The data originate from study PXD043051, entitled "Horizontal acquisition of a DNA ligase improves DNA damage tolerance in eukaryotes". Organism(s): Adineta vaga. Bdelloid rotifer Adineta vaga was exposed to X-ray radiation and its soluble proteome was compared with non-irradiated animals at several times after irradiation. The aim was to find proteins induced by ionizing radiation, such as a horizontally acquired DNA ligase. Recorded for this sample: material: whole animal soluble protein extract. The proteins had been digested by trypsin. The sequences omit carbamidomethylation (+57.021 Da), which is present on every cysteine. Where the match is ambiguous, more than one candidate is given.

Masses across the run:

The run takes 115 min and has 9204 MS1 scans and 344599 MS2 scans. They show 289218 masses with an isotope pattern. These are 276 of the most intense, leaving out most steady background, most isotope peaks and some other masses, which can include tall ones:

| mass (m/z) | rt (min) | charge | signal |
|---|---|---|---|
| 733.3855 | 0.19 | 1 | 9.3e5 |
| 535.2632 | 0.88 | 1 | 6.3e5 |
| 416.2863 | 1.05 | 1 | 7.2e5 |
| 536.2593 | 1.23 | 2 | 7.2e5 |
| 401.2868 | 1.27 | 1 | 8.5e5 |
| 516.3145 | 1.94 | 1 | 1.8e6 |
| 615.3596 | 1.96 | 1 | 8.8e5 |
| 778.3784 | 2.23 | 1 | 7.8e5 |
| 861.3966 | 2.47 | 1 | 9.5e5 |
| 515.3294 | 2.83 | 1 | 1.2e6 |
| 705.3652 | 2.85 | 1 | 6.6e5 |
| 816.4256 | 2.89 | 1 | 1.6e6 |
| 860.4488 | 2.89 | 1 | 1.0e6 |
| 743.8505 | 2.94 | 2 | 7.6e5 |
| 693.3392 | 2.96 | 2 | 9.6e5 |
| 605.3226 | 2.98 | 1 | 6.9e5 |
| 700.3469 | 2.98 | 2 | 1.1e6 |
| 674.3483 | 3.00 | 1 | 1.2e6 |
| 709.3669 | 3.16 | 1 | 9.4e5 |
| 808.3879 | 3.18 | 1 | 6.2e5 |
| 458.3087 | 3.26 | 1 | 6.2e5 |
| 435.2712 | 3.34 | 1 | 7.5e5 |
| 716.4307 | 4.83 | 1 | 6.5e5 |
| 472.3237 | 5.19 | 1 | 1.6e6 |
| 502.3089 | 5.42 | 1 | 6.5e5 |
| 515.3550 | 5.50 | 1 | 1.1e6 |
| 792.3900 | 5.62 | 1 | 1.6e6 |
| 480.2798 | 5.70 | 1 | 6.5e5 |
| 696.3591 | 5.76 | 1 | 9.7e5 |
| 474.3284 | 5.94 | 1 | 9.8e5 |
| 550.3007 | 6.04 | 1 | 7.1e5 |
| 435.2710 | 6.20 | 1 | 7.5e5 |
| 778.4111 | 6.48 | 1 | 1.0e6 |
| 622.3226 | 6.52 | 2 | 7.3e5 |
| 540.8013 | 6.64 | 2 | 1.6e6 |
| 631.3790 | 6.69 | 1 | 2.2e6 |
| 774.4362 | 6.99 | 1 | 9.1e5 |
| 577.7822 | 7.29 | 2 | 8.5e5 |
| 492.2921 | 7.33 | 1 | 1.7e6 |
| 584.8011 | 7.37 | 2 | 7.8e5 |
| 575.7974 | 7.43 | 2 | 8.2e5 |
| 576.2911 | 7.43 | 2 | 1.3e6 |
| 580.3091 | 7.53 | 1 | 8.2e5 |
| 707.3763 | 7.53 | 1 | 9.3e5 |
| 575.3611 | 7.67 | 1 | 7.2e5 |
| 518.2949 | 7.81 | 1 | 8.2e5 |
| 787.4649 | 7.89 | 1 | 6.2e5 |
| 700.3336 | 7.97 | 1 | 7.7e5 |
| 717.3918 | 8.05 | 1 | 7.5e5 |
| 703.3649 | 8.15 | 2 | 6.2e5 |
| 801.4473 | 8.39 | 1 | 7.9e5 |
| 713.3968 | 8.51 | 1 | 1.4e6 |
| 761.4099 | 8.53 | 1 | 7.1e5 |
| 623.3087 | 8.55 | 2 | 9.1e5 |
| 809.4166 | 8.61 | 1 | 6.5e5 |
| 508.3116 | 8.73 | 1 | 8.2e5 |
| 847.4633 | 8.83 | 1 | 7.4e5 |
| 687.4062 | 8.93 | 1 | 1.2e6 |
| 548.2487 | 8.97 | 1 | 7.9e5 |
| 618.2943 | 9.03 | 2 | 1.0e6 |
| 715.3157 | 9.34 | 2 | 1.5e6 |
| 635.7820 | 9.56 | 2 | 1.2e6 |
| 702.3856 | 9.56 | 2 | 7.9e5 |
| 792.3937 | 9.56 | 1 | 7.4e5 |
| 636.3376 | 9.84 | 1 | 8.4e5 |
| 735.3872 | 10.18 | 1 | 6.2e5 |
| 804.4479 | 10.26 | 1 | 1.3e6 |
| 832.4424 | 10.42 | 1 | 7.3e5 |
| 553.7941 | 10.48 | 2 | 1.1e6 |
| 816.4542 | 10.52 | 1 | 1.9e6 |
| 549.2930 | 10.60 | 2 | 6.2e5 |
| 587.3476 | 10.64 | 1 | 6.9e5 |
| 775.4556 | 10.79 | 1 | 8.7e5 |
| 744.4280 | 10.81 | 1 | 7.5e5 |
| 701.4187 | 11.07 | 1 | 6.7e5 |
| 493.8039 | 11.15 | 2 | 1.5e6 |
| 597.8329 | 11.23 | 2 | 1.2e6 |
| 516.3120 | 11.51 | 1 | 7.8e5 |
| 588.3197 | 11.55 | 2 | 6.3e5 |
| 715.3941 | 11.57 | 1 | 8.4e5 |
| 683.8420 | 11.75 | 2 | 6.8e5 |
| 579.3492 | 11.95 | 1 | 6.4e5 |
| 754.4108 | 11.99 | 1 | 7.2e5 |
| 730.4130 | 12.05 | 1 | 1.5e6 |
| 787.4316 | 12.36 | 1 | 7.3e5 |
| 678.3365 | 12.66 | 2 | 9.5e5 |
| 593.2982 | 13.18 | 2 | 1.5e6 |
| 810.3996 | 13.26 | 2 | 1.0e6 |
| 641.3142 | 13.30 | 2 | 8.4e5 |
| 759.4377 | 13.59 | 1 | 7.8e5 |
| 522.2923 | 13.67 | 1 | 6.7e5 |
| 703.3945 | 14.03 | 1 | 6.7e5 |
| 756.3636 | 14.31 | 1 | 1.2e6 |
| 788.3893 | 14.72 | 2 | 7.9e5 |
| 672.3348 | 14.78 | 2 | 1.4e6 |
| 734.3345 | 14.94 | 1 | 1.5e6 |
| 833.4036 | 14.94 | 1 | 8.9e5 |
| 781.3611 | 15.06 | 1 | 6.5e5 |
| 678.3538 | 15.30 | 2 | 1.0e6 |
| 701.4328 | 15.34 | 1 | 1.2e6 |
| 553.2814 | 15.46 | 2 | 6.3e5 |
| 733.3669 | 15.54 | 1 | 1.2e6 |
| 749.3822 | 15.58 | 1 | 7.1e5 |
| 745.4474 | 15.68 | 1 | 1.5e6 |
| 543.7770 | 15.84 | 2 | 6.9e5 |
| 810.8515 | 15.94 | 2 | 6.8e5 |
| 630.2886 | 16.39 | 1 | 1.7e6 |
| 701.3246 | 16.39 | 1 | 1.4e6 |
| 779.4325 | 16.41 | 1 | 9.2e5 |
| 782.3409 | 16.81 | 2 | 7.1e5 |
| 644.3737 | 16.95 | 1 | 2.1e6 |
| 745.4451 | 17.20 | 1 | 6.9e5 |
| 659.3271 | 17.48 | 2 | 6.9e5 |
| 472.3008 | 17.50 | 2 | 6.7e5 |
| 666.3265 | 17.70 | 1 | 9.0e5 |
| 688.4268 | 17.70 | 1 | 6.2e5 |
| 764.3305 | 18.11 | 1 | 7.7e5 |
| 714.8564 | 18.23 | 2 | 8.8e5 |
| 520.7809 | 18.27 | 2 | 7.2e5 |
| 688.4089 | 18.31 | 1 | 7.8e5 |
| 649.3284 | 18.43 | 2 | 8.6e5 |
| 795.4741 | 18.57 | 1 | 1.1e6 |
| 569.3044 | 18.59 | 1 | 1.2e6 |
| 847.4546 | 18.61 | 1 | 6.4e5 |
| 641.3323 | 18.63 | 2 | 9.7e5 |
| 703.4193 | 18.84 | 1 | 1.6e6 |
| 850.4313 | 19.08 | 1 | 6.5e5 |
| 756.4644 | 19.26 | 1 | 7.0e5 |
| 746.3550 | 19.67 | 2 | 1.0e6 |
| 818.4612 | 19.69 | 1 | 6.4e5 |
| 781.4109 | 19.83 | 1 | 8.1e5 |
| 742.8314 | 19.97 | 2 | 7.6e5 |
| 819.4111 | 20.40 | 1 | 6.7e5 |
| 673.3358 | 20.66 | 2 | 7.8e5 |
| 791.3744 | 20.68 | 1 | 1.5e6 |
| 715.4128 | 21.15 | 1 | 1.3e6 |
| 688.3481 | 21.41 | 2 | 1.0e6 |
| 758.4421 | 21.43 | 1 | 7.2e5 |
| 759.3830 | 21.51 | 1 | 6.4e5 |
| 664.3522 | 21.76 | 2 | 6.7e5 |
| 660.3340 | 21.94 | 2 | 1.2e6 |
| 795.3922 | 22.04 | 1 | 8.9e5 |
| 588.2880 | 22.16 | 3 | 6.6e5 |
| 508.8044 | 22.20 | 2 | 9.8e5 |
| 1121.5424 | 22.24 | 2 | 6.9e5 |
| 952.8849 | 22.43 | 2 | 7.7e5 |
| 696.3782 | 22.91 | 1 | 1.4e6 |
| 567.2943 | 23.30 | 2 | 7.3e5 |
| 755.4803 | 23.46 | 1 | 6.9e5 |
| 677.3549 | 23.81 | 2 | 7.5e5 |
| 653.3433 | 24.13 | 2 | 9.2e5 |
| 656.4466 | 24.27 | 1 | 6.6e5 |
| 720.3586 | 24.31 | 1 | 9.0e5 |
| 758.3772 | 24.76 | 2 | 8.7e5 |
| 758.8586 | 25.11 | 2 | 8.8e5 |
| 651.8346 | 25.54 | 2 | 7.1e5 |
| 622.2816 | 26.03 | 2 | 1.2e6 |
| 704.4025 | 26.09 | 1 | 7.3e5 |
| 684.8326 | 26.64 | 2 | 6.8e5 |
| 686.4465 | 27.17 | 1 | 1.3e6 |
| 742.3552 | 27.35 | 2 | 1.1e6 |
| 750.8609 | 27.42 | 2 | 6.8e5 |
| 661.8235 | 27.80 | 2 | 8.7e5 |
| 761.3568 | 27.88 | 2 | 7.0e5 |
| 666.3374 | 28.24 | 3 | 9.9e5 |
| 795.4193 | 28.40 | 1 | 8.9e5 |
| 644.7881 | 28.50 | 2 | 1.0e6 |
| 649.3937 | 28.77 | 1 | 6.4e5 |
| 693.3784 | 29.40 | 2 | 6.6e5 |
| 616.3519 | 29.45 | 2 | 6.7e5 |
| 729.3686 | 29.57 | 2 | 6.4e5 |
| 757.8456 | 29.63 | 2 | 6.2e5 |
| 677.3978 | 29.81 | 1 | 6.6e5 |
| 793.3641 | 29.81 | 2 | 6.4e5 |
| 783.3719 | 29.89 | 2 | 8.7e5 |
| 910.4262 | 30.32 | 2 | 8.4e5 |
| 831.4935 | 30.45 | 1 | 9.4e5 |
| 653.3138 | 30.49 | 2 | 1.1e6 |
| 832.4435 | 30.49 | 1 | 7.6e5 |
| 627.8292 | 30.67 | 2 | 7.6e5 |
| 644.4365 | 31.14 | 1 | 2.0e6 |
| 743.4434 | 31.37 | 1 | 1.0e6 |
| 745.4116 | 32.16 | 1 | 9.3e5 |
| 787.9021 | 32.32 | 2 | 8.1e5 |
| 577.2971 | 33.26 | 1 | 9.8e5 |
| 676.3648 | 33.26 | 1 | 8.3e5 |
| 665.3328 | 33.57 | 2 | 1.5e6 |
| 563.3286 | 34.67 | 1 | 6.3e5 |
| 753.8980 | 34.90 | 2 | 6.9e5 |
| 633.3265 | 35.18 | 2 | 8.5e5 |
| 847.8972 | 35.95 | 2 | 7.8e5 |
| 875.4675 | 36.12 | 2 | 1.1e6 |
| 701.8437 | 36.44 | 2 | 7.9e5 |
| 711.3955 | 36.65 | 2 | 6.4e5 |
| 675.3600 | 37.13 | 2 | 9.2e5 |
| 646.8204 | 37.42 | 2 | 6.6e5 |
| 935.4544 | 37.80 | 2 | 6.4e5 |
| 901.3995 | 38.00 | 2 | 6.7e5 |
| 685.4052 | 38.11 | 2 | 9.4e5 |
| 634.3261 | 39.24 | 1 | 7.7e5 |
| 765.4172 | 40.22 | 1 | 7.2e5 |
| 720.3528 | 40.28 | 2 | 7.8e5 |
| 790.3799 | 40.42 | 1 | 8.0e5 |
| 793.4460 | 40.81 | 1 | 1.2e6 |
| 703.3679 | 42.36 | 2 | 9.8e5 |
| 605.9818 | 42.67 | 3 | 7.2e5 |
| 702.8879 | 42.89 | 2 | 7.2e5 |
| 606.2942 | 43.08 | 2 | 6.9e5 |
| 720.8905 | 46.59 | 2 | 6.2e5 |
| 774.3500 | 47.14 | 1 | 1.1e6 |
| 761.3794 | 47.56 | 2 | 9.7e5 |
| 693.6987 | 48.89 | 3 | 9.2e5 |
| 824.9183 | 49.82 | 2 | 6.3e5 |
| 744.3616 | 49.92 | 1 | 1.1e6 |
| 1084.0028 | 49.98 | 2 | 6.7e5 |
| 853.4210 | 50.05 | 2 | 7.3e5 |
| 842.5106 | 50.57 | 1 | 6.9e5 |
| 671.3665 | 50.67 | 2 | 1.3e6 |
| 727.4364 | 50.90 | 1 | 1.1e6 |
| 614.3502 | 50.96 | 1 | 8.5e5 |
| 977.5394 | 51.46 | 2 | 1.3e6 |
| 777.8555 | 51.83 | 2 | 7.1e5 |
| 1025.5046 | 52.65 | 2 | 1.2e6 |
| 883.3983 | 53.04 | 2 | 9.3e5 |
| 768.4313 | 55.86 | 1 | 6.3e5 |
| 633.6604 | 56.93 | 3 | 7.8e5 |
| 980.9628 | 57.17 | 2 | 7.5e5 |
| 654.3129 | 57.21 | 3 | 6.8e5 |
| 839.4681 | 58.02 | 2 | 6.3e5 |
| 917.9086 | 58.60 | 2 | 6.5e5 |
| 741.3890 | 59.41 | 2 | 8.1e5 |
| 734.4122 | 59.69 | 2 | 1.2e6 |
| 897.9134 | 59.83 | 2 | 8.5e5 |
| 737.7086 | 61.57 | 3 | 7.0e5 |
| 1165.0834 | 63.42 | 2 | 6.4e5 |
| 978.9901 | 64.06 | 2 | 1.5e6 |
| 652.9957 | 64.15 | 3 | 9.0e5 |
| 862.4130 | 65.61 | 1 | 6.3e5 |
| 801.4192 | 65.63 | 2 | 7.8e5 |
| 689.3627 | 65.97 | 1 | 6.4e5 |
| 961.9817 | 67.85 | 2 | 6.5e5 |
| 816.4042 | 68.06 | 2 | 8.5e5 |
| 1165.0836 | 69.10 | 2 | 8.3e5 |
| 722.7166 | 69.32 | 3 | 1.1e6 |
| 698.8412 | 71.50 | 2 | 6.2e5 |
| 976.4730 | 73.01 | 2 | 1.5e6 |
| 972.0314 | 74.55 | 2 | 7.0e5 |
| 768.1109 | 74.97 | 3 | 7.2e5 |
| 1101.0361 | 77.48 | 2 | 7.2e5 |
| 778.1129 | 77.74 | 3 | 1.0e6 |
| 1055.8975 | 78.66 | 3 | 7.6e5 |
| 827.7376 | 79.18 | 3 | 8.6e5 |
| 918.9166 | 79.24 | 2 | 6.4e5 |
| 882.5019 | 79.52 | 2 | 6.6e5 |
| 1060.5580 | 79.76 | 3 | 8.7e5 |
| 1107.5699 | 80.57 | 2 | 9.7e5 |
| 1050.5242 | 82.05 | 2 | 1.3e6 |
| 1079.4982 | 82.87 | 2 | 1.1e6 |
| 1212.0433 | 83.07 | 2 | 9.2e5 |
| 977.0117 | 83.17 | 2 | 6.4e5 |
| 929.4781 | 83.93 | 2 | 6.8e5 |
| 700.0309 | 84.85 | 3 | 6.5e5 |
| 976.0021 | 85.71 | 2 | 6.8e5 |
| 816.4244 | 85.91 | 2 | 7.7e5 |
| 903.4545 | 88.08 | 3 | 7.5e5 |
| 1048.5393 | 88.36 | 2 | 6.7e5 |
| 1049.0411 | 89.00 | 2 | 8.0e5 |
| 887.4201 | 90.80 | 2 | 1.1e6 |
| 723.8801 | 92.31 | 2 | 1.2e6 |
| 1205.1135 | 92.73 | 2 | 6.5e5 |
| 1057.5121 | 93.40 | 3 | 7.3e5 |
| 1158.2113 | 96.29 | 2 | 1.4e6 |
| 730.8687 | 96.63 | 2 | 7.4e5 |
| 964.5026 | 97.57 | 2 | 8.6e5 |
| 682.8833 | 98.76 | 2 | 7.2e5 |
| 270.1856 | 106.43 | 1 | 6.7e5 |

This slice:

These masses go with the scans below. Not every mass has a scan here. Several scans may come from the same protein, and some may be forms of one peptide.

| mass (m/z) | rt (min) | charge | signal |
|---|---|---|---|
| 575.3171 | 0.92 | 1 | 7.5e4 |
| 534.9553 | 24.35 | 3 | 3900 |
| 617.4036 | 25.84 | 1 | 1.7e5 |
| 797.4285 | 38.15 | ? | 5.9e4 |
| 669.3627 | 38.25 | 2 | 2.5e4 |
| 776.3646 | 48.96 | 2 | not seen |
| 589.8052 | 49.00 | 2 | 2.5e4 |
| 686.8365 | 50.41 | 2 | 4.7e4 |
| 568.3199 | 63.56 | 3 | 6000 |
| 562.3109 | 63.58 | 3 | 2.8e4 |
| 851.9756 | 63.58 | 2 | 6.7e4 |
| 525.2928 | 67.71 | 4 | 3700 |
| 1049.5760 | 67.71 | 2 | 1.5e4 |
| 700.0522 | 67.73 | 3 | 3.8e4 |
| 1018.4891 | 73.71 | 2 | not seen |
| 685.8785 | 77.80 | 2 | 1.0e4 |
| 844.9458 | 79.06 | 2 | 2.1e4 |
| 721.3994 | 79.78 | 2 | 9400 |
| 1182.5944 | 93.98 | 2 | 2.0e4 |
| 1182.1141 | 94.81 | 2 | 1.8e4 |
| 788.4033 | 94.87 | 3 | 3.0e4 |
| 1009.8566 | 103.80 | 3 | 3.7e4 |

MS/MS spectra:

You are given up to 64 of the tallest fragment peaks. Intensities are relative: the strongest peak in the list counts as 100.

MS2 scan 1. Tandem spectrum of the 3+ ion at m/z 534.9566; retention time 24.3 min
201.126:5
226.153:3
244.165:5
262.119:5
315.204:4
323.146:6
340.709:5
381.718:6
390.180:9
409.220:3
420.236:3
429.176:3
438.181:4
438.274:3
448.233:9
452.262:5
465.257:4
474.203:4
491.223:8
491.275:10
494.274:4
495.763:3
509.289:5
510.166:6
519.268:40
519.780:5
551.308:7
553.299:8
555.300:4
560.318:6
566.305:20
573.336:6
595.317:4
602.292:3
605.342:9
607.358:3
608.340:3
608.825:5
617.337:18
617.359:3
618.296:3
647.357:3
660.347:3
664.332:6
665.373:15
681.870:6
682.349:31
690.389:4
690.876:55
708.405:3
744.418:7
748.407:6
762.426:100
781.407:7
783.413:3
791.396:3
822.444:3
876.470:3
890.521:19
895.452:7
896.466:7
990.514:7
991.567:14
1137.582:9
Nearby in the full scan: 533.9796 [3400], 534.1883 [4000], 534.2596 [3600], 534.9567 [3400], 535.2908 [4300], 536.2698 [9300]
Explained peaks:
ion	m/z
y3	438.27
y7(2+)	448.23
b8-H2O(2+)	452.26
b4	494.27
y4	553.30
y9(2+)	555.30
b5	607.36
y11-H2O(2+)	660.35
y5-H2O	664.33
y5	682.35
b6-H2O	690.39
b6	708.41
y6	781.41
b7	822.44
y7	895.45
Peptide: HKLDITNVEDYKK (prob. 99%)
Source protein: a variant or close relative of T-complex protein 1 subunit epsilon (EDS130_LOCUS21470, A0A814R956, Adineta ricciae)

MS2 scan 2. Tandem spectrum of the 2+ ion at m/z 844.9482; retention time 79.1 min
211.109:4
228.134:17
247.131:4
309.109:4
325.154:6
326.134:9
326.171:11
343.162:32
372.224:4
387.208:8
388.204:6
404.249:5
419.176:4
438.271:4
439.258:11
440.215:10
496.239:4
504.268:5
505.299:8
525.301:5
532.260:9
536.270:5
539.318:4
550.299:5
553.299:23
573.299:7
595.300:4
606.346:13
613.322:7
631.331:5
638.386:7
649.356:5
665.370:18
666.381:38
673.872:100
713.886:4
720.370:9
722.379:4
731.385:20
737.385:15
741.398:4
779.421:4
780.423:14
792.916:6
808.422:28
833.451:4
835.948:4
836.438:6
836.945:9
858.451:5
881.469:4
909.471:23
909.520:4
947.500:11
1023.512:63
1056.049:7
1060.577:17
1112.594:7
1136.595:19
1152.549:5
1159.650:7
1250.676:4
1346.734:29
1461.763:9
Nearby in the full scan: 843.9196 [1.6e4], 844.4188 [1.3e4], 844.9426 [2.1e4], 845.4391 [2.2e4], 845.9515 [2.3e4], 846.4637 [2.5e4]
Explained peaks:
ion	m/z
b2-NH3	211.11
b2	228.13
b3-H2O	325.15
b3-NH3	326.13
int. LDP	326.17
b3	343.16
y4	404.25
int. PLIN	438.27
int. LDPL	439.26
b4	440.22
y5	505.30
a5	525.30
b5-NH3	536.27
int. PLINT	539.32
b5	553.30
y6	606.35
a6	638.39
b6-NH3	649.36
b6	666.38
y13(2+)	673.87
y14-H2O(2+)	722.38
y14(2+)	731.39
y7	737.39
y15-NH3(2+)	779.42
b7	780.42
y8	808.42
p-H2O(2+)	835.95
p-NH3(2+)	836.44
p-NH3(2+) M+1	836.95
b8	881.47
y9	909.47
y10	1023.51
y11	1136.60
y13	1346.73
y14	1461.76
Peptide: NLDPLINTAMTTLGSK (prob. 99%)
Source protein: a variant or close relative of T-complex protein 1 subunit epsilon (EDS130_LOCUS21470, A0A814R956, Adineta ricciae)

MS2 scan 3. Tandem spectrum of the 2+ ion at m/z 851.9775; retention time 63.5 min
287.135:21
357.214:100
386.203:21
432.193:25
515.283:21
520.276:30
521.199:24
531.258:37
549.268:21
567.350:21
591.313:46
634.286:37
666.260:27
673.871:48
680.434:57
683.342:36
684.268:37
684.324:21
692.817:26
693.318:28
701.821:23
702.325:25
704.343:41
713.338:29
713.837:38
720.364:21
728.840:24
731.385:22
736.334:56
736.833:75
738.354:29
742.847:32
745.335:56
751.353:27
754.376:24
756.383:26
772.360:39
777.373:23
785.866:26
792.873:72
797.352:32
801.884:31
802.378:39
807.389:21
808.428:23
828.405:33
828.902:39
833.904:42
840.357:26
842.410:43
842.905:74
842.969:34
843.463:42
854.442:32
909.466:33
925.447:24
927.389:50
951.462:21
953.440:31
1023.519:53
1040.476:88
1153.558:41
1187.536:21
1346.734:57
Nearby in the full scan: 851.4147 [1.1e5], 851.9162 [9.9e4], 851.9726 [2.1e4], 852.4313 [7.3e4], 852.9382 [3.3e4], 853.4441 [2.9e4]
Explained peaks:
ion	m/z
int. NTA	287.14
b3	357.21
b5	567.35
b11-NH3(2+)	591.31
y13(2+)	673.87
b6	680.43
y7-NH3	720.36
y14(2+)	731.39
y8	808.43
p-H2O(2+)	842.97
p-NH3(2+)	843.46
y9	909.47
y10	1023.52
y13	1346.73
Peptide: KLDPLINTAMTTLGSK (prob. 90%)
Source protein: T-complex protein 1 subunit epsilon (EDS130_LOCUS21470, A0A814R956, Adineta ricciae)

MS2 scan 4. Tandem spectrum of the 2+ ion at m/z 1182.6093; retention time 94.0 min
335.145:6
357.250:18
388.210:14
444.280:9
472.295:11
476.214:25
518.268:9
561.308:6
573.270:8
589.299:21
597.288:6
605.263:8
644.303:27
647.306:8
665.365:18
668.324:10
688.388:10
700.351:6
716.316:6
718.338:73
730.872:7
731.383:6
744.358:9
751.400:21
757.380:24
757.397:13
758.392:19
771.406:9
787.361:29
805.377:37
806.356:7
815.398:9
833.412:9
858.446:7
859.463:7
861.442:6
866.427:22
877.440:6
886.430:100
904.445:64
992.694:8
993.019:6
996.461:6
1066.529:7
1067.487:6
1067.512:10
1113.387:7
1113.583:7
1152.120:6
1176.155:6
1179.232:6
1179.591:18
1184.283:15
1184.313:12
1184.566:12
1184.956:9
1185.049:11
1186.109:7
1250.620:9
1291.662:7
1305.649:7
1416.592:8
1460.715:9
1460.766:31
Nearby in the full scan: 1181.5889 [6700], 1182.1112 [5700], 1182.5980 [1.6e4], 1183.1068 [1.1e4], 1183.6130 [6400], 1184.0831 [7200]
Explained peaks:
ion	m/z
y3	357.25
y4	444.28
b5	476.21
a6	561.31
b6	589.30
b7	718.34
y7	751.40
b8-H2O	787.36
b8	805.38
y8	866.43
b9-H2O	886.43
b9	904.45
y11	1179.59
y12	1250.62
y14	1460.77
Peptide: AFADALESVPLALAEN(+0.98)SGYSPIK (prob. 99%)
Source protein: a variant or close relative of T-complex protein 1 subunit epsilon (EDS130_LOCUS21470, A0A814R956, Adineta ricciae)

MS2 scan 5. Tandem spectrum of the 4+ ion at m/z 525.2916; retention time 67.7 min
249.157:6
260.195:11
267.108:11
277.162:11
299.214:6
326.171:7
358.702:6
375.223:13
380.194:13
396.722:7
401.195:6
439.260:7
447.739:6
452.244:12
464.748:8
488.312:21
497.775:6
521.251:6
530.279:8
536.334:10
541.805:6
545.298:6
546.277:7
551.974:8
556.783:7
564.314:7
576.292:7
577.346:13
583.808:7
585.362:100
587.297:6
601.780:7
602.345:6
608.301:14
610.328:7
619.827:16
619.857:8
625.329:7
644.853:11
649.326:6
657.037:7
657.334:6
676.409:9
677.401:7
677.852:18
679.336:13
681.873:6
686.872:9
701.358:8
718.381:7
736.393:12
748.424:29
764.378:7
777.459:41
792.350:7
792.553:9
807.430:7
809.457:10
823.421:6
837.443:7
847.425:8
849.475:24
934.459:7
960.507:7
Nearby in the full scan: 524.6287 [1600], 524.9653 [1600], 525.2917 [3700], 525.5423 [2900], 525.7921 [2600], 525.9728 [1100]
Explained peaks:
ion	m/z
y2	260.20
int. PLD	326.17
y3	375.22
int. HLE	380.19
b7(2+)	396.72
b8-NH3(2+)	452.24
y4	488.31
y5	585.36
y11-H2O(2+)	644.85
y12(2+)	718.38
y6	748.42
y7	849.48
y8-H2O	960.51
Peptide: IALDHLEKISETYPLDLK (prob. 90%)
Source protein: T-complex protein 1 subunit epsilon (EDS130_LOCUS21470, A0A814R956, Adineta ricciae)

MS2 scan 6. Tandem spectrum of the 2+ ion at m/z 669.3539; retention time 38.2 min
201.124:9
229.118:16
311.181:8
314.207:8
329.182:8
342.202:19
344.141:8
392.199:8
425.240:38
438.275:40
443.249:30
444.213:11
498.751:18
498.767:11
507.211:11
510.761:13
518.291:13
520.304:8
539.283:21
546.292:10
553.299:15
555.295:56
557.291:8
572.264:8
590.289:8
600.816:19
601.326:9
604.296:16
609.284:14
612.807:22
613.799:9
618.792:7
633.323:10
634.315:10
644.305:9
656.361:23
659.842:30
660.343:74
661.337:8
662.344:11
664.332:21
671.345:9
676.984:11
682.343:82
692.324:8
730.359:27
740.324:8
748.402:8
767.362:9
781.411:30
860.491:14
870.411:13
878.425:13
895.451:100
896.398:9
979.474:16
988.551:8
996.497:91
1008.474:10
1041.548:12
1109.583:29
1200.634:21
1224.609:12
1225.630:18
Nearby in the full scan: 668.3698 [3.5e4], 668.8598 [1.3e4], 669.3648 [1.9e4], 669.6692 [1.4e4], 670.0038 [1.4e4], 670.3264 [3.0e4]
Against scan 1, the neutral mass is about 265.15 Da lighter. Shared peaks include scan 1's y3, y4, y5, y6, y7 and y9(2+). Moved by the same mass: that scan's b4 to 229.12 (b2 here), b5 to 342.20 (b3 here), b6 to 443.25 (b4 here), b7 to 557.29 (b5 here).
Explained peaks:
ion	m/z
a2	201.12
b2	229.12
a3	314.21
int. ITN	329.18
b3	342.20
b4-H2O	425.24
y3	438.28
b4	443.25
y8(2+)	498.75
int. VEDY	507.21
b5-H2O	539.28
y9-H2O(2+)	546.29
y4	553.30
y9(2+)	555.30
b5	557.29
y10-NH3(2+)	604.30
y10(2+)	612.81
b6	656.36
p-H2O(2+)	660.34
y5-H2O	664.33
y5	682.34
y6	781.41
y7-NH3	878.43
y7	895.45
y8-NH3	979.47
y8	996.50
y9	1109.58
y10	1224.61
Peptide: LDITNVEDYKK (prob. 99%)
Source protein: a variant or close relative of T-complex protein 1 subunit epsilon (EDS130_LOCUS21470, A0A814R956, Adineta ricciae)

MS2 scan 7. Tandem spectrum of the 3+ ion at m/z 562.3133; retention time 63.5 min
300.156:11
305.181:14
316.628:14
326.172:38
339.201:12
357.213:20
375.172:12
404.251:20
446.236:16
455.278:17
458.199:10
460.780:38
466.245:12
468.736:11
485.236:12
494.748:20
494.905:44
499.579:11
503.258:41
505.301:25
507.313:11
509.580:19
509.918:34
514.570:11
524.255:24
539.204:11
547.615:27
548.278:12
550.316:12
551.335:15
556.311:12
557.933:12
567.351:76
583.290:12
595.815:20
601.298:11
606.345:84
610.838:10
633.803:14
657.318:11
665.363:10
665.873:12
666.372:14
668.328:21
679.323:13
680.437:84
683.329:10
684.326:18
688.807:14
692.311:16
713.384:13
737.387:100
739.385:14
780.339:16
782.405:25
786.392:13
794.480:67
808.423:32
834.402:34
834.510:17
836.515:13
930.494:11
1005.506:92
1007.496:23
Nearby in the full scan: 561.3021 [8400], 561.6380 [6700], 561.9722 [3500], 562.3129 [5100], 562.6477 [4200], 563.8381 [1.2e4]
Compared with scan 3, the neutral mass is about 18.02 Da lighter. Recurring here: that scan's b3, b5, b6 and y8. Shifted by that mass: that scan's y10 to 1005.51.
Explained peaks:
ion	m/z
int. LDP	326.17
b3-H2O	339.20
b3	357.21
y4	404.25
y9(2+)	446.24
y10-NH3(2+)	494.75
y10(2+)	503.26
y5	505.30
p-H2O(3+)	556.31
b5	567.35
y6	606.35
b6	680.44
y14-H2O(2+)	713.38
y7	737.39
b7	794.48
y8	808.42
y10	1005.51
Peptide: KLDPLINT(-18.01)AMTTLGSK (prob. 90%)
Source protein: T-complex protein 1 subunit epsilon (EDS130_LOCUS21470, A0A814R956, Adineta ricciae)

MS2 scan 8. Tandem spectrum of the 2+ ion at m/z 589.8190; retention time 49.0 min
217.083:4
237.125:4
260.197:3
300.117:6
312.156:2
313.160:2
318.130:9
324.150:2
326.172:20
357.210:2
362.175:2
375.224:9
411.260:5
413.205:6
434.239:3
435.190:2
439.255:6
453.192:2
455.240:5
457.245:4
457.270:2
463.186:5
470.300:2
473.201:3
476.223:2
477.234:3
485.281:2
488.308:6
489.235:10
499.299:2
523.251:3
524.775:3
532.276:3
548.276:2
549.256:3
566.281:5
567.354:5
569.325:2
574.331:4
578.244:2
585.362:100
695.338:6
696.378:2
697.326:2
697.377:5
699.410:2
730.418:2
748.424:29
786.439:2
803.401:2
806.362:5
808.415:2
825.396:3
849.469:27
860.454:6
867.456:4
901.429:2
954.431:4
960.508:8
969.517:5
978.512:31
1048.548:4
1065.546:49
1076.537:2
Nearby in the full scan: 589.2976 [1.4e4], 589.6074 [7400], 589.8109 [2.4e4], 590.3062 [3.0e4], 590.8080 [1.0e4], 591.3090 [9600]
Compared with scan 5, this peptide measures about 919.51 Da lighter. Shared peaks include that scan's y2, y3, y4, y5, y6 and y7.
Explained peaks:
ion	m/z
int. SE	217.08
y2	260.20
int. SET-H2O	300.12
b3-H2O	312.16
int. SET	318.13
int. PLD	326.17
y3-H2O	357.21
y3	375.22
b4-H2O	413.21
int. PLDL	439.26
y4-H2O	470.30
y4	488.31
int. YPLD	489.24
y5-H2O	567.35
y5	585.36
y6-H2O	730.42
y6	748.42
y7	849.47
b8-H2O	901.43
y8-H2O	960.51
y8	978.51
y9	1065.55
Peptide: ISETYPLDLK (prob. 99%)
Source protein: T-complex protein 1 subunit epsilon (EDS130_LOCUS21470, A0A814R956, Adineta ricciae)

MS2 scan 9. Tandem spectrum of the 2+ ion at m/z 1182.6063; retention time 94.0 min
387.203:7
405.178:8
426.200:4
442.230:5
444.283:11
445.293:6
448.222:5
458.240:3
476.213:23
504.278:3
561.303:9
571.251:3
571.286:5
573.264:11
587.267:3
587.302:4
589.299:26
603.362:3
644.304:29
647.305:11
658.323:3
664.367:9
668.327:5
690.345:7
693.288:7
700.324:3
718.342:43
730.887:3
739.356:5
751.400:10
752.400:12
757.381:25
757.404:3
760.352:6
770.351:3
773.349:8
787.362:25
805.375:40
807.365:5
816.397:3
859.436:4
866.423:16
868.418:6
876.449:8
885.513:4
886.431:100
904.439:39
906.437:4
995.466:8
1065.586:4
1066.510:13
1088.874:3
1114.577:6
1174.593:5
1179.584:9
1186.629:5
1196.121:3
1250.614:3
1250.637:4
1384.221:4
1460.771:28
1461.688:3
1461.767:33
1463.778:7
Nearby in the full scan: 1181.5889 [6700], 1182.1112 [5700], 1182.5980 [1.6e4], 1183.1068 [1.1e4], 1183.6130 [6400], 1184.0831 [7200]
Same precursor as scan 4 and at about the same time. Recurring here: scan 4's b8, b9, y4, y7, y8, y11, y12 and y14.
Explained peaks:
ion	m/z
b4	405.18
y4	444.28
a5	448.22
b5	476.21
a6	561.30
b6-H2O	571.29
b6	589.30
y6	664.37
a7	690.35
b7-H2O	700.32
b7	718.34
y14(2+)	730.89
y7	751.40
b8-H2O	787.36
b8	805.38
y8	866.42
a9	876.45
b9-H2O	886.43
b9	904.44
y9	995.47
y10	1066.51
b11	1114.58
y11	1179.58
y12	1250.64
y14	1460.77
y14 M+1	1461.77
Peptide: AFADALESVPLALAEN(+0.98)SGYSPIK (prob. 99%)
Source protein: a variant or close relative of T-complex protein 1 subunit epsilon (EDS130_LOCUS21470, A0A814R956, Adineta ricciae)

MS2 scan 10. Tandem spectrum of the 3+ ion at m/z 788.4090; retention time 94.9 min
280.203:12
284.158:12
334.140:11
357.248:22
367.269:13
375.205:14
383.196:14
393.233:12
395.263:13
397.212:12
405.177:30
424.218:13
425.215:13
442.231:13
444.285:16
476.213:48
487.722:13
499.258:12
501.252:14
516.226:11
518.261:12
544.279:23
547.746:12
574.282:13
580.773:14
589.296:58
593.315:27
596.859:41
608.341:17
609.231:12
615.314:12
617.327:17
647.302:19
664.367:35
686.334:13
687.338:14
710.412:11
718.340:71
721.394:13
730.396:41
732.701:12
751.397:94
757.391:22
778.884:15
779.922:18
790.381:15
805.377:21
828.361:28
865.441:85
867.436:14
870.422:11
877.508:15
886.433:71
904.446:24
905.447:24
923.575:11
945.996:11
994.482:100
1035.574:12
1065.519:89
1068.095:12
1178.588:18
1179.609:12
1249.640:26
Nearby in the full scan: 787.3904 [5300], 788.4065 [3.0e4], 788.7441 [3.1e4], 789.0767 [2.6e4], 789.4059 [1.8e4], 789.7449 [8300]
Against scan 9, this peptide measures about 0.99 Da lighter. The peaks in common include scan 9's b5, b6, b7, b8, b9, y4, y6 and y7. Moved by the same mass: scan 9's y8 to 865.44, y9 to 994.48, y10 to 1065.52, y11 to 1178.59, y12 to 1249.64.
Explained peaks:
ion	m/z
int. SVP	284.16
int. FAD	334.14
y3	357.25
int. PLAL	395.26
b4	405.18
y8-H2O(2+)	424.22
y4	444.29
b5	476.21
b6	589.30
y6	664.37
b7	718.34
y14-H2O(2+)	721.39
y14(2+)	730.40
y7	751.40
y15(2+)	779.92
b8	805.38
y8	865.44
b9-H2O	886.43
b9	904.45
b9 M+1	905.45
y9	994.48
y10	1065.52
y11	1178.59
y12	1249.64
Peptide: AFADALESVPLALAENSGYSPIK (prob. 99%)
Source protein: a variant or close relative of T-complex protein 1 subunit epsilon (EDS130_LOCUS21470, A0A814R956, Adineta ricciae)

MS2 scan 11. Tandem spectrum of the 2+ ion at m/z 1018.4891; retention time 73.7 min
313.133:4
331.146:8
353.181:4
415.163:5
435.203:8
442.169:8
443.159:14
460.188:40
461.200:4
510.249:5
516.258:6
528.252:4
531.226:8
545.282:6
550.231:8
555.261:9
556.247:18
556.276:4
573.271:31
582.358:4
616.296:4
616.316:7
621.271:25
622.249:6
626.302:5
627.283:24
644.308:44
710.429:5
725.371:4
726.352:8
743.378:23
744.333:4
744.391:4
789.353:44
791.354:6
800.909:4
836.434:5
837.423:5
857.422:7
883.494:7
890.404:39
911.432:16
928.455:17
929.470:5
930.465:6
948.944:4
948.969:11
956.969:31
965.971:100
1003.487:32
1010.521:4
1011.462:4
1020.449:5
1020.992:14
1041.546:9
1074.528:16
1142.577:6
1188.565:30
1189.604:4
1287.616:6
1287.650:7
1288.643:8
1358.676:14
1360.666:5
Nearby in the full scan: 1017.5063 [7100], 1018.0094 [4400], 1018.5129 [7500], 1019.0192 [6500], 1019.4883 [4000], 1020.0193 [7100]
Explained peaks:
ion	m/z
b3-H2O	313.13
b3	331.15
y3	435.20
b4-NH3	443.16
b4	460.19
y4	550.23
b5-H2O	555.26
b5-NH3	556.25
b5	573.27
a6	616.32
b6-H2O	626.30
b6-NH3	627.28
b6	644.31
b7-H2O	725.37
b7-NH3	726.35
b7	743.38
b8	857.42
b9-NH3	911.43
b9	928.46
b10	1041.55
b12	1287.62
Peptide: QMAEIAVNAIMN(+0.98)VVDMER picked at isotope +1 (prob. 90%)
Source protein: a variant or close relative of T-complex protein 1 subunit epsilon (EDS130_LOCUS21470, A0A814R956, Adineta ricciae)

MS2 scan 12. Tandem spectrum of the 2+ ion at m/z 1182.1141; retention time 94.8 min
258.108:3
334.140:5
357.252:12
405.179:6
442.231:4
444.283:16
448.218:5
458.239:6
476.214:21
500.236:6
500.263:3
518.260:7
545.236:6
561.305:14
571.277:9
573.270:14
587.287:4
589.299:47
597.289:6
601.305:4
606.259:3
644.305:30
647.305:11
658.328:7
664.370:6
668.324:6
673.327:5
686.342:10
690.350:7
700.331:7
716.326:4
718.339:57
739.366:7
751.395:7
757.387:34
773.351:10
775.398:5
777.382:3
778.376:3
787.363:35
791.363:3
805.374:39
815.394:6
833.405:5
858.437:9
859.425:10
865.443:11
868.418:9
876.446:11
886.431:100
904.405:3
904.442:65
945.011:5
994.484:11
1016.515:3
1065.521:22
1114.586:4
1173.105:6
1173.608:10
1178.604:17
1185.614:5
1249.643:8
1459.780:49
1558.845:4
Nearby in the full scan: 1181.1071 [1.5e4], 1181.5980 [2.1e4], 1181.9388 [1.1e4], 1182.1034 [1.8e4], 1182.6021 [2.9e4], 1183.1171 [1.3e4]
Same neutral mass as scan 10, in a different charge state and at about the same time. The peaks in common include scan 10's y4, y6, y7, y8, y9, y10, y11 and y12.
Explained peaks:
ion	m/z
int. ADA	258.11
int. FAD	334.14
y3	357.25
b4	405.18
y4	444.28
a5	448.22
b5	476.21
a6	561.31
b6	589.30
y6	664.37
a7	690.35
b7-H2O	700.33
b7	718.34
y7	751.40
a8	777.38
b8-H2O	787.36
b8	805.37
y8	865.44
a9	876.45
b9-H2O	886.43
b9	904.44
y9	994.48
y10	1065.52
b11	1114.59
p-H2O(2+)	1173.11
p-NH3(2+)	1173.61
y11	1178.60
b12	1185.61
y12	1249.64
y14	1459.78
y15	1558.85
Peptide: AFADALESVPLALAENSGYSPIK (prob. 99%)
Source protein: a variant or close relative of T-complex protein 1 subunit epsilon (EDS130_LOCUS21470, A0A814R956, Adineta ricciae)

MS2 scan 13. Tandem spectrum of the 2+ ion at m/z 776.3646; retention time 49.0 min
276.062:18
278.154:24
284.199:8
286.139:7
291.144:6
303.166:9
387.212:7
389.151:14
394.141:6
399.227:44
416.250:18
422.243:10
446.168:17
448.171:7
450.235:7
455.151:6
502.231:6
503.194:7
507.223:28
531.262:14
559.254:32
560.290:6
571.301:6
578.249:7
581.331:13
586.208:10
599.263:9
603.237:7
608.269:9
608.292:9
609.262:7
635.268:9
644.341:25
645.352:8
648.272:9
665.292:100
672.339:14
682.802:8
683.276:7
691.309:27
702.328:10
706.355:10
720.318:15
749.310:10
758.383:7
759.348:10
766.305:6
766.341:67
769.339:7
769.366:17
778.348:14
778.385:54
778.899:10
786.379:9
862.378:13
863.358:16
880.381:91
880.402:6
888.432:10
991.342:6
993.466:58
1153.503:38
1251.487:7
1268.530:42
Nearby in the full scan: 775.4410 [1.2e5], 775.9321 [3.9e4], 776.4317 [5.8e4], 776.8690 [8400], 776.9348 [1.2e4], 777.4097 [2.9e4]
Explained peaks:
ion	m/z
y2	278.15
b3	284.20
int. GID	286.14
int. IDC	389.15
b4	399.23
int. GIDC	446.17
int. IDCL	502.23
int. DCLN	503.19
y4	507.22
a5	531.26
b5	559.25
y5	608.27
a6	644.34
y6-NH3	648.27
y6	665.29
b6	672.34
y12-NH3(2+)	682.80
y12(2+)	691.31
y7-NH3	749.31
a7	758.38
y7	766.34
b7-NH3	769.37
b7	786.38
y8-H2O	862.38
y8-NH3	863.36
y8	880.38
y9	993.47
y10	1153.50
y11-NH3	1251.49
y11	1268.53
Peptide: LGIDCLNTGTNDMK (prob. 99%)
Source protein: a variant or close relative of T-complex protein 1 subunit epsilon (EDS130_LOCUS21470, A0A814R956, Adineta ricciae)

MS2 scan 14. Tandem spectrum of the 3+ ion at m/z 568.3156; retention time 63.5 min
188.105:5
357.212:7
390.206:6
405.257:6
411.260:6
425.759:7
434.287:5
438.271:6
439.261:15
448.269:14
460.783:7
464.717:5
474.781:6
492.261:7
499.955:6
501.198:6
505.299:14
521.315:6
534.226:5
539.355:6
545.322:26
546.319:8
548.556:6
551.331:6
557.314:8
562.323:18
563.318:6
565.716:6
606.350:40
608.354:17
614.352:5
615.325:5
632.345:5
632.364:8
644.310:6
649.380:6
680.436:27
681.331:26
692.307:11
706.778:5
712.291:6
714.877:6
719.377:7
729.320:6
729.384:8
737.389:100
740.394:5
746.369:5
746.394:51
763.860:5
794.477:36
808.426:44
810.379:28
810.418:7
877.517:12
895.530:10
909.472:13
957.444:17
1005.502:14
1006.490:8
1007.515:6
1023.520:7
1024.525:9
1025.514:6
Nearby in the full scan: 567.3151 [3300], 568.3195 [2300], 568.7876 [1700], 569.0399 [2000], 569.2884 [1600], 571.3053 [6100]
Same neutral mass as scan 3, at another charge and at about the same time. The peaks in common include that scan's b3, b6, y8, y9 and y10.
Explained peaks:
ion	m/z
b3	357.21
int. PLIN	438.27
b8-H2O(2+)	439.26
b8(2+)	448.27
b9-H2O(2+)	474.78
y5	505.30
p-H2O(3+)	562.32
y6	606.35
b6	680.44
y7-H2O	719.38
y7	737.39
b7	794.48
y8	808.43
b8-H2O	877.52
b8	895.53
y9	909.47
y10-H2O	1005.50
y10-NH3	1006.49
y10	1023.52
y10 M+1	1024.53
Peptide: KLDPLINTAMTTLGSK (prob. 90%)
Source protein: T-complex protein 1 subunit epsilon (EDS130_LOCUS21470, A0A814R956, Adineta ricciae)

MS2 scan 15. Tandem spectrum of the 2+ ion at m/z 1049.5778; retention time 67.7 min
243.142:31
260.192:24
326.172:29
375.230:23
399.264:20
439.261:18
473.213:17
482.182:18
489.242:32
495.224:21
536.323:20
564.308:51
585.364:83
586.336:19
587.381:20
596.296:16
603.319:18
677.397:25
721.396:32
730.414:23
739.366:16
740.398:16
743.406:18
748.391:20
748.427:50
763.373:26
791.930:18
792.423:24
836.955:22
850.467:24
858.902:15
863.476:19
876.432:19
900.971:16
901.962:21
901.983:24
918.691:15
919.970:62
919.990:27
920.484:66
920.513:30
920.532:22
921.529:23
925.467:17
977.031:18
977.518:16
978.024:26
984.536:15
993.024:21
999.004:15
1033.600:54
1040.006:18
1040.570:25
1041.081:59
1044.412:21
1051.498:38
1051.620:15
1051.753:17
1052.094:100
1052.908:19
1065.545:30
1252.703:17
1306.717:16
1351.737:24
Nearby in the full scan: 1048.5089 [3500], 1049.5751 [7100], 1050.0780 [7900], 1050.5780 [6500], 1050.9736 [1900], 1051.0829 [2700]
Same neutral mass as scan 5, at another charge and at about the same time. Recurring here: scan 5's y2, y3, y5 and y6.
Explained peaks:
ion	m/z
y2	260.19
int. PLD	326.17
y3	375.23
y5	585.36
y6-H2O	730.41
b13-H2O(2+)	748.39
y6	748.43
b7	792.42
y15(2+)	900.97
b16(2+)	919.99
b8	920.51
y17-NH3(2+)	984.54
y17(2+)	993.02
b9	1033.60
p-H2O(2+)	1040.57
p-NH3(2+)	1041.08
y9	1065.55
y11	1306.72
Peptide: IALDHLEKISETYPLDLK (prob. 99%)
Source protein: T-complex protein 1 subunit epsilon (EDS130_LOCUS21470, A0A814R956, Adineta ricciae)

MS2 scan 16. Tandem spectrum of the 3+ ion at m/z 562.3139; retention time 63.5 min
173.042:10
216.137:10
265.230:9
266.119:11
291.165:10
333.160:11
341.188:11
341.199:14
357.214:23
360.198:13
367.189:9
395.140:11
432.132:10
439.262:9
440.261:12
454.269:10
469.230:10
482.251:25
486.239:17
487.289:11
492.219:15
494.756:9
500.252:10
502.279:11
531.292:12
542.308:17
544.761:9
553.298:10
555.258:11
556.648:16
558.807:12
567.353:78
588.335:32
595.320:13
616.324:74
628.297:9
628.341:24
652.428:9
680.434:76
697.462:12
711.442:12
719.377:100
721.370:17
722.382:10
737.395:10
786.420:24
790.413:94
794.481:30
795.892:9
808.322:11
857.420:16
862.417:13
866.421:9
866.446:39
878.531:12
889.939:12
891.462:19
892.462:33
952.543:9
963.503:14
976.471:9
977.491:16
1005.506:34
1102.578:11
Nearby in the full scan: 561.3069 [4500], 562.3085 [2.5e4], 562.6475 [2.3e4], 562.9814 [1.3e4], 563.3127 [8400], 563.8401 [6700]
The same precursor as scan 7 and at about the same time. A modification may sit on another residue here, which would move the fragments between the two sites. Shared peaks include scan 7's b3, b5, b6, b7 and y10.
Explained peaks:
ion	m/z
y2-H2O	216.14
y3	291.17
b3	357.21
y7(2+)	360.20
b8-H2O(2+)	439.26
b4	454.27
y5	487.29
p-NH3(3+)	556.65
b5	567.35
y6	588.34
b6	680.43
y7	719.38
y14(2+)	722.38
y8	790.41
b7	794.48
y9	891.46
y10	1005.51
Peptide: KLDPLINTAMTT(-18.01)LGSK (prob. 55%); KLDPLINTAMT(-18.01)TLGSK (prob. 15%); KLDPLINTAMTTLGS(-18.01)K (prob. 15%)
Localization is not certain.
Source protein: T-complex protein 1 subunit epsilon (EDS130_LOCUS21470, A0A814R956, Adineta ricciae)

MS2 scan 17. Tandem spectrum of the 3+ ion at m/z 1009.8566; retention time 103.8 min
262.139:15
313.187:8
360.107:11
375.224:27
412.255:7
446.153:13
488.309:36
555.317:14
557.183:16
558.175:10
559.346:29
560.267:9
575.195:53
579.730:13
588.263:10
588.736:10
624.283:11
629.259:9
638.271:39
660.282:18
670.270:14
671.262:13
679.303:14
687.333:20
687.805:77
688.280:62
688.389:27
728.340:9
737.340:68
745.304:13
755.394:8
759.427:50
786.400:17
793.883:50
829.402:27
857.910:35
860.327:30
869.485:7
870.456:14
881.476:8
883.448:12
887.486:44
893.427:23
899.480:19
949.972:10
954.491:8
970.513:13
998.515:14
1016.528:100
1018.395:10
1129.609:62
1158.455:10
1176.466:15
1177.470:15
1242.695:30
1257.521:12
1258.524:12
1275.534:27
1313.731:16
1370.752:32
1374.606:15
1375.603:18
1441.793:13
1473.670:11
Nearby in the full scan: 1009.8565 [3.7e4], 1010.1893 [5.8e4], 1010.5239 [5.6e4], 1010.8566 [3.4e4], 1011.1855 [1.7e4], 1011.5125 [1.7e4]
Explained peaks:
ion	m/z
y2	262.14
int. LAGA	313.19
int. DDE	360.11
y3	375.22
b4	446.15
y4	488.31
b5-H2O	557.18
y5	559.35
b5	575.20
a6	660.28
b6-H2O	670.27
b6	688.28
y6	688.39
b7	745.30
y7	759.43
b8	860.33
y8-NH3	870.46
y8	887.49
y9-H2O	998.52
y9	1016.53
b10	1018.40
y10	1129.61
b12-H2O	1158.46
b12	1176.47
b12 M+1	1177.47
y11	1242.70
b13-H2O	1257.52
b13-H2O M+1	1258.52
b13	1275.53
y12	1313.73
y13	1370.75
b14	1374.61
b14 M+1	1375.60
y14	1441.79
b15	1473.67
Peptide: SQDDEIGDGTTGVVVLAGALLEQAEALLDK (prob. 99%)
Source protein: T-complex protein 1 subunit epsilon (EDS130_LOCUS21470, A0A814R956, Adineta ricciae)

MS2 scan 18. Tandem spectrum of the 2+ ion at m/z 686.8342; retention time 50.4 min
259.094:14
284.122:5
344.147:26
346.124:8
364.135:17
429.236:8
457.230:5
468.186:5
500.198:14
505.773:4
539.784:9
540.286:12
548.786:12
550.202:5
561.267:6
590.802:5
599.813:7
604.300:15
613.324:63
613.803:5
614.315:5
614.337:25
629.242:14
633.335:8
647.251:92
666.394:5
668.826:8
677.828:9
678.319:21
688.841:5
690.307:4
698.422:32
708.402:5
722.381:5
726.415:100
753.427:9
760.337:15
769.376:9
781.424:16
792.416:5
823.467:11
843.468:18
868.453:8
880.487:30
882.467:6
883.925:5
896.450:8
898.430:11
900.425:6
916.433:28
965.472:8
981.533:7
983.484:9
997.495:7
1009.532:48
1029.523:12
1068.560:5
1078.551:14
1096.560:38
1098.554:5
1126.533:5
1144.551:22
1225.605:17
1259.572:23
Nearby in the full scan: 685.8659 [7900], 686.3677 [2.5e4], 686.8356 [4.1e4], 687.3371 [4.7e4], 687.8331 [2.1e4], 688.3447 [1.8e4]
Explained peaks:
ion	m/z
y2-H2O	259.09
int. PGE	284.12
b3	344.15
y3-H2O	346.12
y3	364.14
a4	429.24
b4	457.23
int. PGESE	500.20
b10-H2O(2+)	539.78
b10-H2O(2+) M+1	540.29
b10(2+)	548.79
y5	550.20
b11-H2O(2+)	604.30
b5	613.32
y6-H2O	629.24
y6	647.25
p-H2O(2+)	677.83
p-NH3(2+)	678.32
a6	698.42
b6-H2O	708.40
b6	726.42
y7	760.34
b7	823.47
b8	880.49
y8-H2O	898.43
y8	916.43
a9	981.53
b9	1009.53
y9	1029.52
b10-H2O	1078.55
b10	1096.56
y10-H2O	1126.53
y10	1144.55
b11	1225.61
y11	1259.57
Peptide: IDDIRLPGESEE (prob. 99%)
Source protein: a variant or close relative of T-complex protein 1 subunit epsilon (EDS130_LOCUS21470, A0A814R956, Adineta ricciae)

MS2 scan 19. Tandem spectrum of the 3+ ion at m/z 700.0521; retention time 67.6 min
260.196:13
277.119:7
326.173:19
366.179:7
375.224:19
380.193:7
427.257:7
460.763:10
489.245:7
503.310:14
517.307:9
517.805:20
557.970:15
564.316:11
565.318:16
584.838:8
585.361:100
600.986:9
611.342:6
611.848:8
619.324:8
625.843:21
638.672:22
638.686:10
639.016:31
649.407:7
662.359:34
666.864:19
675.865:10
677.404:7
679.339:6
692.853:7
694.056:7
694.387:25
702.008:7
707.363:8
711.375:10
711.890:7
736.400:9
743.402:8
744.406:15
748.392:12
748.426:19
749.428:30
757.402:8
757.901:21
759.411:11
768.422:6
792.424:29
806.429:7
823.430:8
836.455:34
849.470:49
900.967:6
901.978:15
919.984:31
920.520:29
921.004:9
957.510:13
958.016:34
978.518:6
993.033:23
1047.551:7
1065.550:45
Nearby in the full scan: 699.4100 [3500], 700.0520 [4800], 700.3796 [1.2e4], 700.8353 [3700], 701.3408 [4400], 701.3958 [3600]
The same neutral mass as scan 5, in a different charge state and at about the same time. The peaks in common include that scan's y2, y3, y5, y6 and y7.
Explained peaks:
ion	m/z
y2	260.20
int. PLD	326.17
int. LDH	366.18
y3	375.22
int. HLE	380.19
b8(2+)	460.76
b9(2+)	517.31
y5	585.36
y15(3+)	600.99
y17(3+)	662.36
b12-H2O(2+)	666.86
b12(2+)	675.87
p-H2O(3+)	694.06
p-NH3(3+)	694.39
b13-H2O(2+)	748.39
y6	748.43
b13(2+)	757.40
b7	792.42
y7	849.47
y15(2+)	900.97
b16(2+)	919.98
b8	920.52
y16(2+)	957.51
y8	978.52
y17(2+)	993.03
y9	1065.55
Peptide: IALDHLEKISETYPLDLK (prob. 99%)
Source protein: T-complex protein 1 subunit epsilon (EDS130_LOCUS21470, A0A814R956, Adineta ricciae)

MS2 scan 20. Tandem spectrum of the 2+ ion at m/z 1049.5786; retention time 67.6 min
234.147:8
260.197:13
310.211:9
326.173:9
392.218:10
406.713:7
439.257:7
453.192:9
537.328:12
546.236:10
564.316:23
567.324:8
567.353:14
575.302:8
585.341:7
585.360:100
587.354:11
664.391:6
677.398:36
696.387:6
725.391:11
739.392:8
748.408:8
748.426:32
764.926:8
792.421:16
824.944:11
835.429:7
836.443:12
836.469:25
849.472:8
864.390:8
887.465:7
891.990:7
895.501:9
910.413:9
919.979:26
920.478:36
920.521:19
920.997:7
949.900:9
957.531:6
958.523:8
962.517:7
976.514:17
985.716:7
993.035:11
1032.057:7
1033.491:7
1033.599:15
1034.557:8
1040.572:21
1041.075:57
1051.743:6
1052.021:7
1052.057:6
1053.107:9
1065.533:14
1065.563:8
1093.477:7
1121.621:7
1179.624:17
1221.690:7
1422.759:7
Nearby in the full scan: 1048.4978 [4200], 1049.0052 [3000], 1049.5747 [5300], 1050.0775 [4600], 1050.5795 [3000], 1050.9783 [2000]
The same precursor as scan 15 and at about the same time. Shared peaks include that scan's b8, b9, b16(2+), y2, y5, y6, y9 and y17(2+).
Explained peaks:
ion	m/z
y2	260.20
int. PLD	326.17
int. PLDL	439.26
y5-H2O	567.35
y5	585.36
y6	748.43
b7	792.42
y7	849.47
b16(2+)	919.98
b16(2+) M+1	920.48
b8	920.52
y16(2+)	957.53
b17(2+)	976.51
y17(2+)	993.04
b9	1033.60
p-H2O(2+)	1040.57
p-NH3(2+)	1041.08
y9	1065.53
Peptide: IALDHLEKISETYPLDLK (prob. 99%)
Source protein: T-complex protein 1 subunit epsilon (EDS130_LOCUS21470, A0A814R956, Adineta ricciae)

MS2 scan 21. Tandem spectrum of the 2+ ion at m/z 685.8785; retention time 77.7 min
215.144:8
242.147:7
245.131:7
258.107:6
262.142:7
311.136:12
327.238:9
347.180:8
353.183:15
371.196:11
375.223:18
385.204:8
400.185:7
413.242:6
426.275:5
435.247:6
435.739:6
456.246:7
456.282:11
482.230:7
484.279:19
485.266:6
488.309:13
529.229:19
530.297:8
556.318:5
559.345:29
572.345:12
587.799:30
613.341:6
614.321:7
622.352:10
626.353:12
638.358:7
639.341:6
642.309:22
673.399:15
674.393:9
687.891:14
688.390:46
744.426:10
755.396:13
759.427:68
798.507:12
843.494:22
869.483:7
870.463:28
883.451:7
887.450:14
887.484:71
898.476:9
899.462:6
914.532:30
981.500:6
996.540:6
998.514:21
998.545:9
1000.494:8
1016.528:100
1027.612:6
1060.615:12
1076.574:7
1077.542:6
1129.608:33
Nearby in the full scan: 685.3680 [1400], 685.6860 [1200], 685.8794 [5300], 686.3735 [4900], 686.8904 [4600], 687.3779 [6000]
Against scan 17, this peptide measures about 1656.81 Da lighter. Recurring here: scan 17's y3, y4, y5, y6, y7, y8, y9 and y10.
Explained peaks:
ion	m/z
b3	242.15
int. EQ	258.11
y2	262.14
int. LEQ-H2O	353.18
int. LEQ	371.20
y3	375.22
int. QAEA	400.19
int. ALLD	413.24
y8-H2O(2+)	435.25
y8-NH3(2+)	435.74
a5	456.28
b5	484.28
y4	488.31
y5	559.35
y11-NH3(2+)	613.34
y6	688.39
y7	759.43
y8-H2O	869.48
y8-NH3	870.46
b9	883.45
y8	887.48
b10	996.54
y9-H2O	998.51
y9	1016.53
y10	1129.61
Peptide: GALLEQAEALLDK (prob. 99%)
Source protein: T-complex protein 1 subunit epsilon (EDS130_LOCUS21470, A0A814R956, Adineta ricciae)

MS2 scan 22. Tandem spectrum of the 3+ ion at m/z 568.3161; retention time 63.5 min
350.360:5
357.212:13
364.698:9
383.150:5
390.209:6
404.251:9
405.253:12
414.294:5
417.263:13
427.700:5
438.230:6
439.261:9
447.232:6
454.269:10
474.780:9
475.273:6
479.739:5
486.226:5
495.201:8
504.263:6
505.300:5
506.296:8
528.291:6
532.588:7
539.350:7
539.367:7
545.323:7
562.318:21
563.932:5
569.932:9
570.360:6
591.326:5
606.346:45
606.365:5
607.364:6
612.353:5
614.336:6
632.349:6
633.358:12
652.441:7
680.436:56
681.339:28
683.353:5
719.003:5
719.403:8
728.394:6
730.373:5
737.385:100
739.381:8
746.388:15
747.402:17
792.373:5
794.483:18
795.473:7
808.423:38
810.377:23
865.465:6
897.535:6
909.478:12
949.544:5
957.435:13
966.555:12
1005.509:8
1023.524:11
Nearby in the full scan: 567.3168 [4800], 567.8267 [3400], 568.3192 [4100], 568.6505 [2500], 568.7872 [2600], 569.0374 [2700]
The same precursor as scan 14 and at about the same time. The peaks in common include scan 14's b6, b7, y5, y6, y7, y8, y9 and y10.
Explained peaks:
ion	m/z
b3	357.21
y4	404.25
b8-H2O(2+)	439.26
b4	454.27
b9-H2O(2+)	474.78
b9-NH3(2+)	475.27
y5	505.30
p-H2O(3+)	562.32
b11-NH3(2+)	591.33
y6	606.35
a6	652.44
b6	680.44
y7	737.39
b7	794.48
y8	808.42
y9	909.48
b9-NH3	949.54
b9	966.56
y10-H2O	1005.51
y10	1023.52
Peptide: KLDPLINTAMTTLGSK (prob. 99%)
Source protein: T-complex protein 1 subunit epsilon (EDS130_LOCUS21470, A0A814R956, Adineta ricciae)

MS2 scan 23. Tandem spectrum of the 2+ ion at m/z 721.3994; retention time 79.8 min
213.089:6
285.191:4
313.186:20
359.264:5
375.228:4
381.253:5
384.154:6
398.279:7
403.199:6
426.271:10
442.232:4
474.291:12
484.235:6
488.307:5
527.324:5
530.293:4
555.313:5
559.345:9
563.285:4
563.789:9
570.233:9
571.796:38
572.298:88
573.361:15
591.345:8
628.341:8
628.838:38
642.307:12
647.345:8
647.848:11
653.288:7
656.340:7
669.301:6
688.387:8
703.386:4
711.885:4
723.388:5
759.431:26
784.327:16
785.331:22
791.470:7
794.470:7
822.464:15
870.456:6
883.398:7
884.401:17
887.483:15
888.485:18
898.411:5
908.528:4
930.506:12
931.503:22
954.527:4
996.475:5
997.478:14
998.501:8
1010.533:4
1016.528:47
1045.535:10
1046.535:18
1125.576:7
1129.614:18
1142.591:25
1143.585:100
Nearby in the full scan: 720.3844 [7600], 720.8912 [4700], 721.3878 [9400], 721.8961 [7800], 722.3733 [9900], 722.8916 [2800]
Against scan 21, the neutral mass is about 71.04 Da heavier. Recurring here: scan 21's y4, y5, y6, y7, y8, y9 and y10. Shifted by that mass: scan 21's b3 to 313.19 (b4 here), b5 to 555.31 (b6 here).
Explained peaks:
ion	m/z
a4	285.19
b4	313.19
a5	398.28
b5	426.27
int. LEQA	442.23
y4	488.31
b6	555.31
y5	559.35
y6	688.39
y7	759.43
y8-NH3	870.46
y8	887.48
y9	1016.53
y10	1129.61
Peptide: AGALLEQAEALLDK (prob. 99%)
Source protein: T-complex protein 1 subunit epsilon (EDS130_LOCUS21470, A0A814R956, Adineta ricciae)

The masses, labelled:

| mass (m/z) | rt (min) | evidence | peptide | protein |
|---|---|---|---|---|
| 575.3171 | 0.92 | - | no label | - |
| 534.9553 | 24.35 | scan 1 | HKLDITNVEDYKK | a variant or close relative of T-complex protein 1 subunit epsilon (A0A814R956) |
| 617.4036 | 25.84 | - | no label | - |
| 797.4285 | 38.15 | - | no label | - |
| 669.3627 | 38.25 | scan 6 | LDITNVEDYKK | a variant or close relative of T-complex protein 1 subunit epsilon (A0A814R956) |
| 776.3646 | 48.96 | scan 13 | LGIDCLNTGTNDMK | a variant or close relative of T-complex protein 1 subunit epsilon (A0A814R956) |
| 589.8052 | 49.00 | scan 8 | ISETYPLDLK | T-complex protein 1 subunit epsilon (A0A814R956) |
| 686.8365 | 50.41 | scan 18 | IDDIRLPGESEE | a variant or close relative of T-complex protein 1 subunit epsilon (A0A814R956) |
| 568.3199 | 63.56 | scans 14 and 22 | KLDPLINTAMTTLGSK | T-complex protein 1 subunit epsilon (A0A814R956) |
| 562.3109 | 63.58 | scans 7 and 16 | KLDPLINT(-18.01)AMTTLGSK | T-complex protein 1 subunit epsilon (A0A814R956) |
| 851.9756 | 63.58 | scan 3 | KLDPLINTAMTTLGSK | T-complex protein 1 subunit epsilon (A0A814R956) |
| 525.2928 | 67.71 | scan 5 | IALDHLEKISETYPLDLK | T-complex protein 1 subunit epsilon (A0A814R956) |
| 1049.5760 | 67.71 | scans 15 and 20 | IALDHLEKISETYPLDLK | T-complex protein 1 subunit epsilon (A0A814R956) |
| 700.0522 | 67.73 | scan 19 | IALDHLEKISETYPLDLK | T-complex protein 1 subunit epsilon (A0A814R956) |
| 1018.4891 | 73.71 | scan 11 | QMAEIAVNAIMN(+0.98)VVDMER picked at isotope +1 | a variant or close relative of T-complex protein 1 subunit epsilon (A0A814R956) |
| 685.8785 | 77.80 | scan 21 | GALLEQAEALLDK | T-complex protein 1 subunit epsilon (A0A814R956) |
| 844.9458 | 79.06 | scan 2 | NLDPLINTAMTTLGSK | a variant or close relative of T-complex protein 1 subunit epsilon (A0A814R956) |
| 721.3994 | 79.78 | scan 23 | AGALLEQAEALLDK | T-complex protein 1 subunit epsilon (A0A814R956) |
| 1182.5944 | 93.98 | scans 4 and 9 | AFADALESVPLALAEN(+0.98)SGYSPIK | a variant or close relative of T-complex protein 1 subunit epsilon (A0A814R956) |
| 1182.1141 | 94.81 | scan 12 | AFADALESVPLALAENSGYSPIK | a variant or close relative of T-complex protein 1 subunit epsilon (A0A814R956) |
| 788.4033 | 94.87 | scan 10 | AFADALESVPLALAENSGYSPIK | a variant or close relative of T-complex protein 1 subunit epsilon (A0A814R956) |
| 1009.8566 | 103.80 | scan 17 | SQDDEIGDGTTGVVVLAGALLEQAEALLDK | T-complex protein 1 subunit epsilon (A0A814R956) |

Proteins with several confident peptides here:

- Scans 1, 2, 3, 4, 5, 6, 7, 8, 9, 10, 11, 12, 13, 14, 15, 16, 17, 18, 19, 20, 21, 22 and 23: 13 peptides of T-complex protein 1 subunit epsilon (EDS130_LOCUS21470, A0A814R956, Adineta ricciae) or of its close relatives.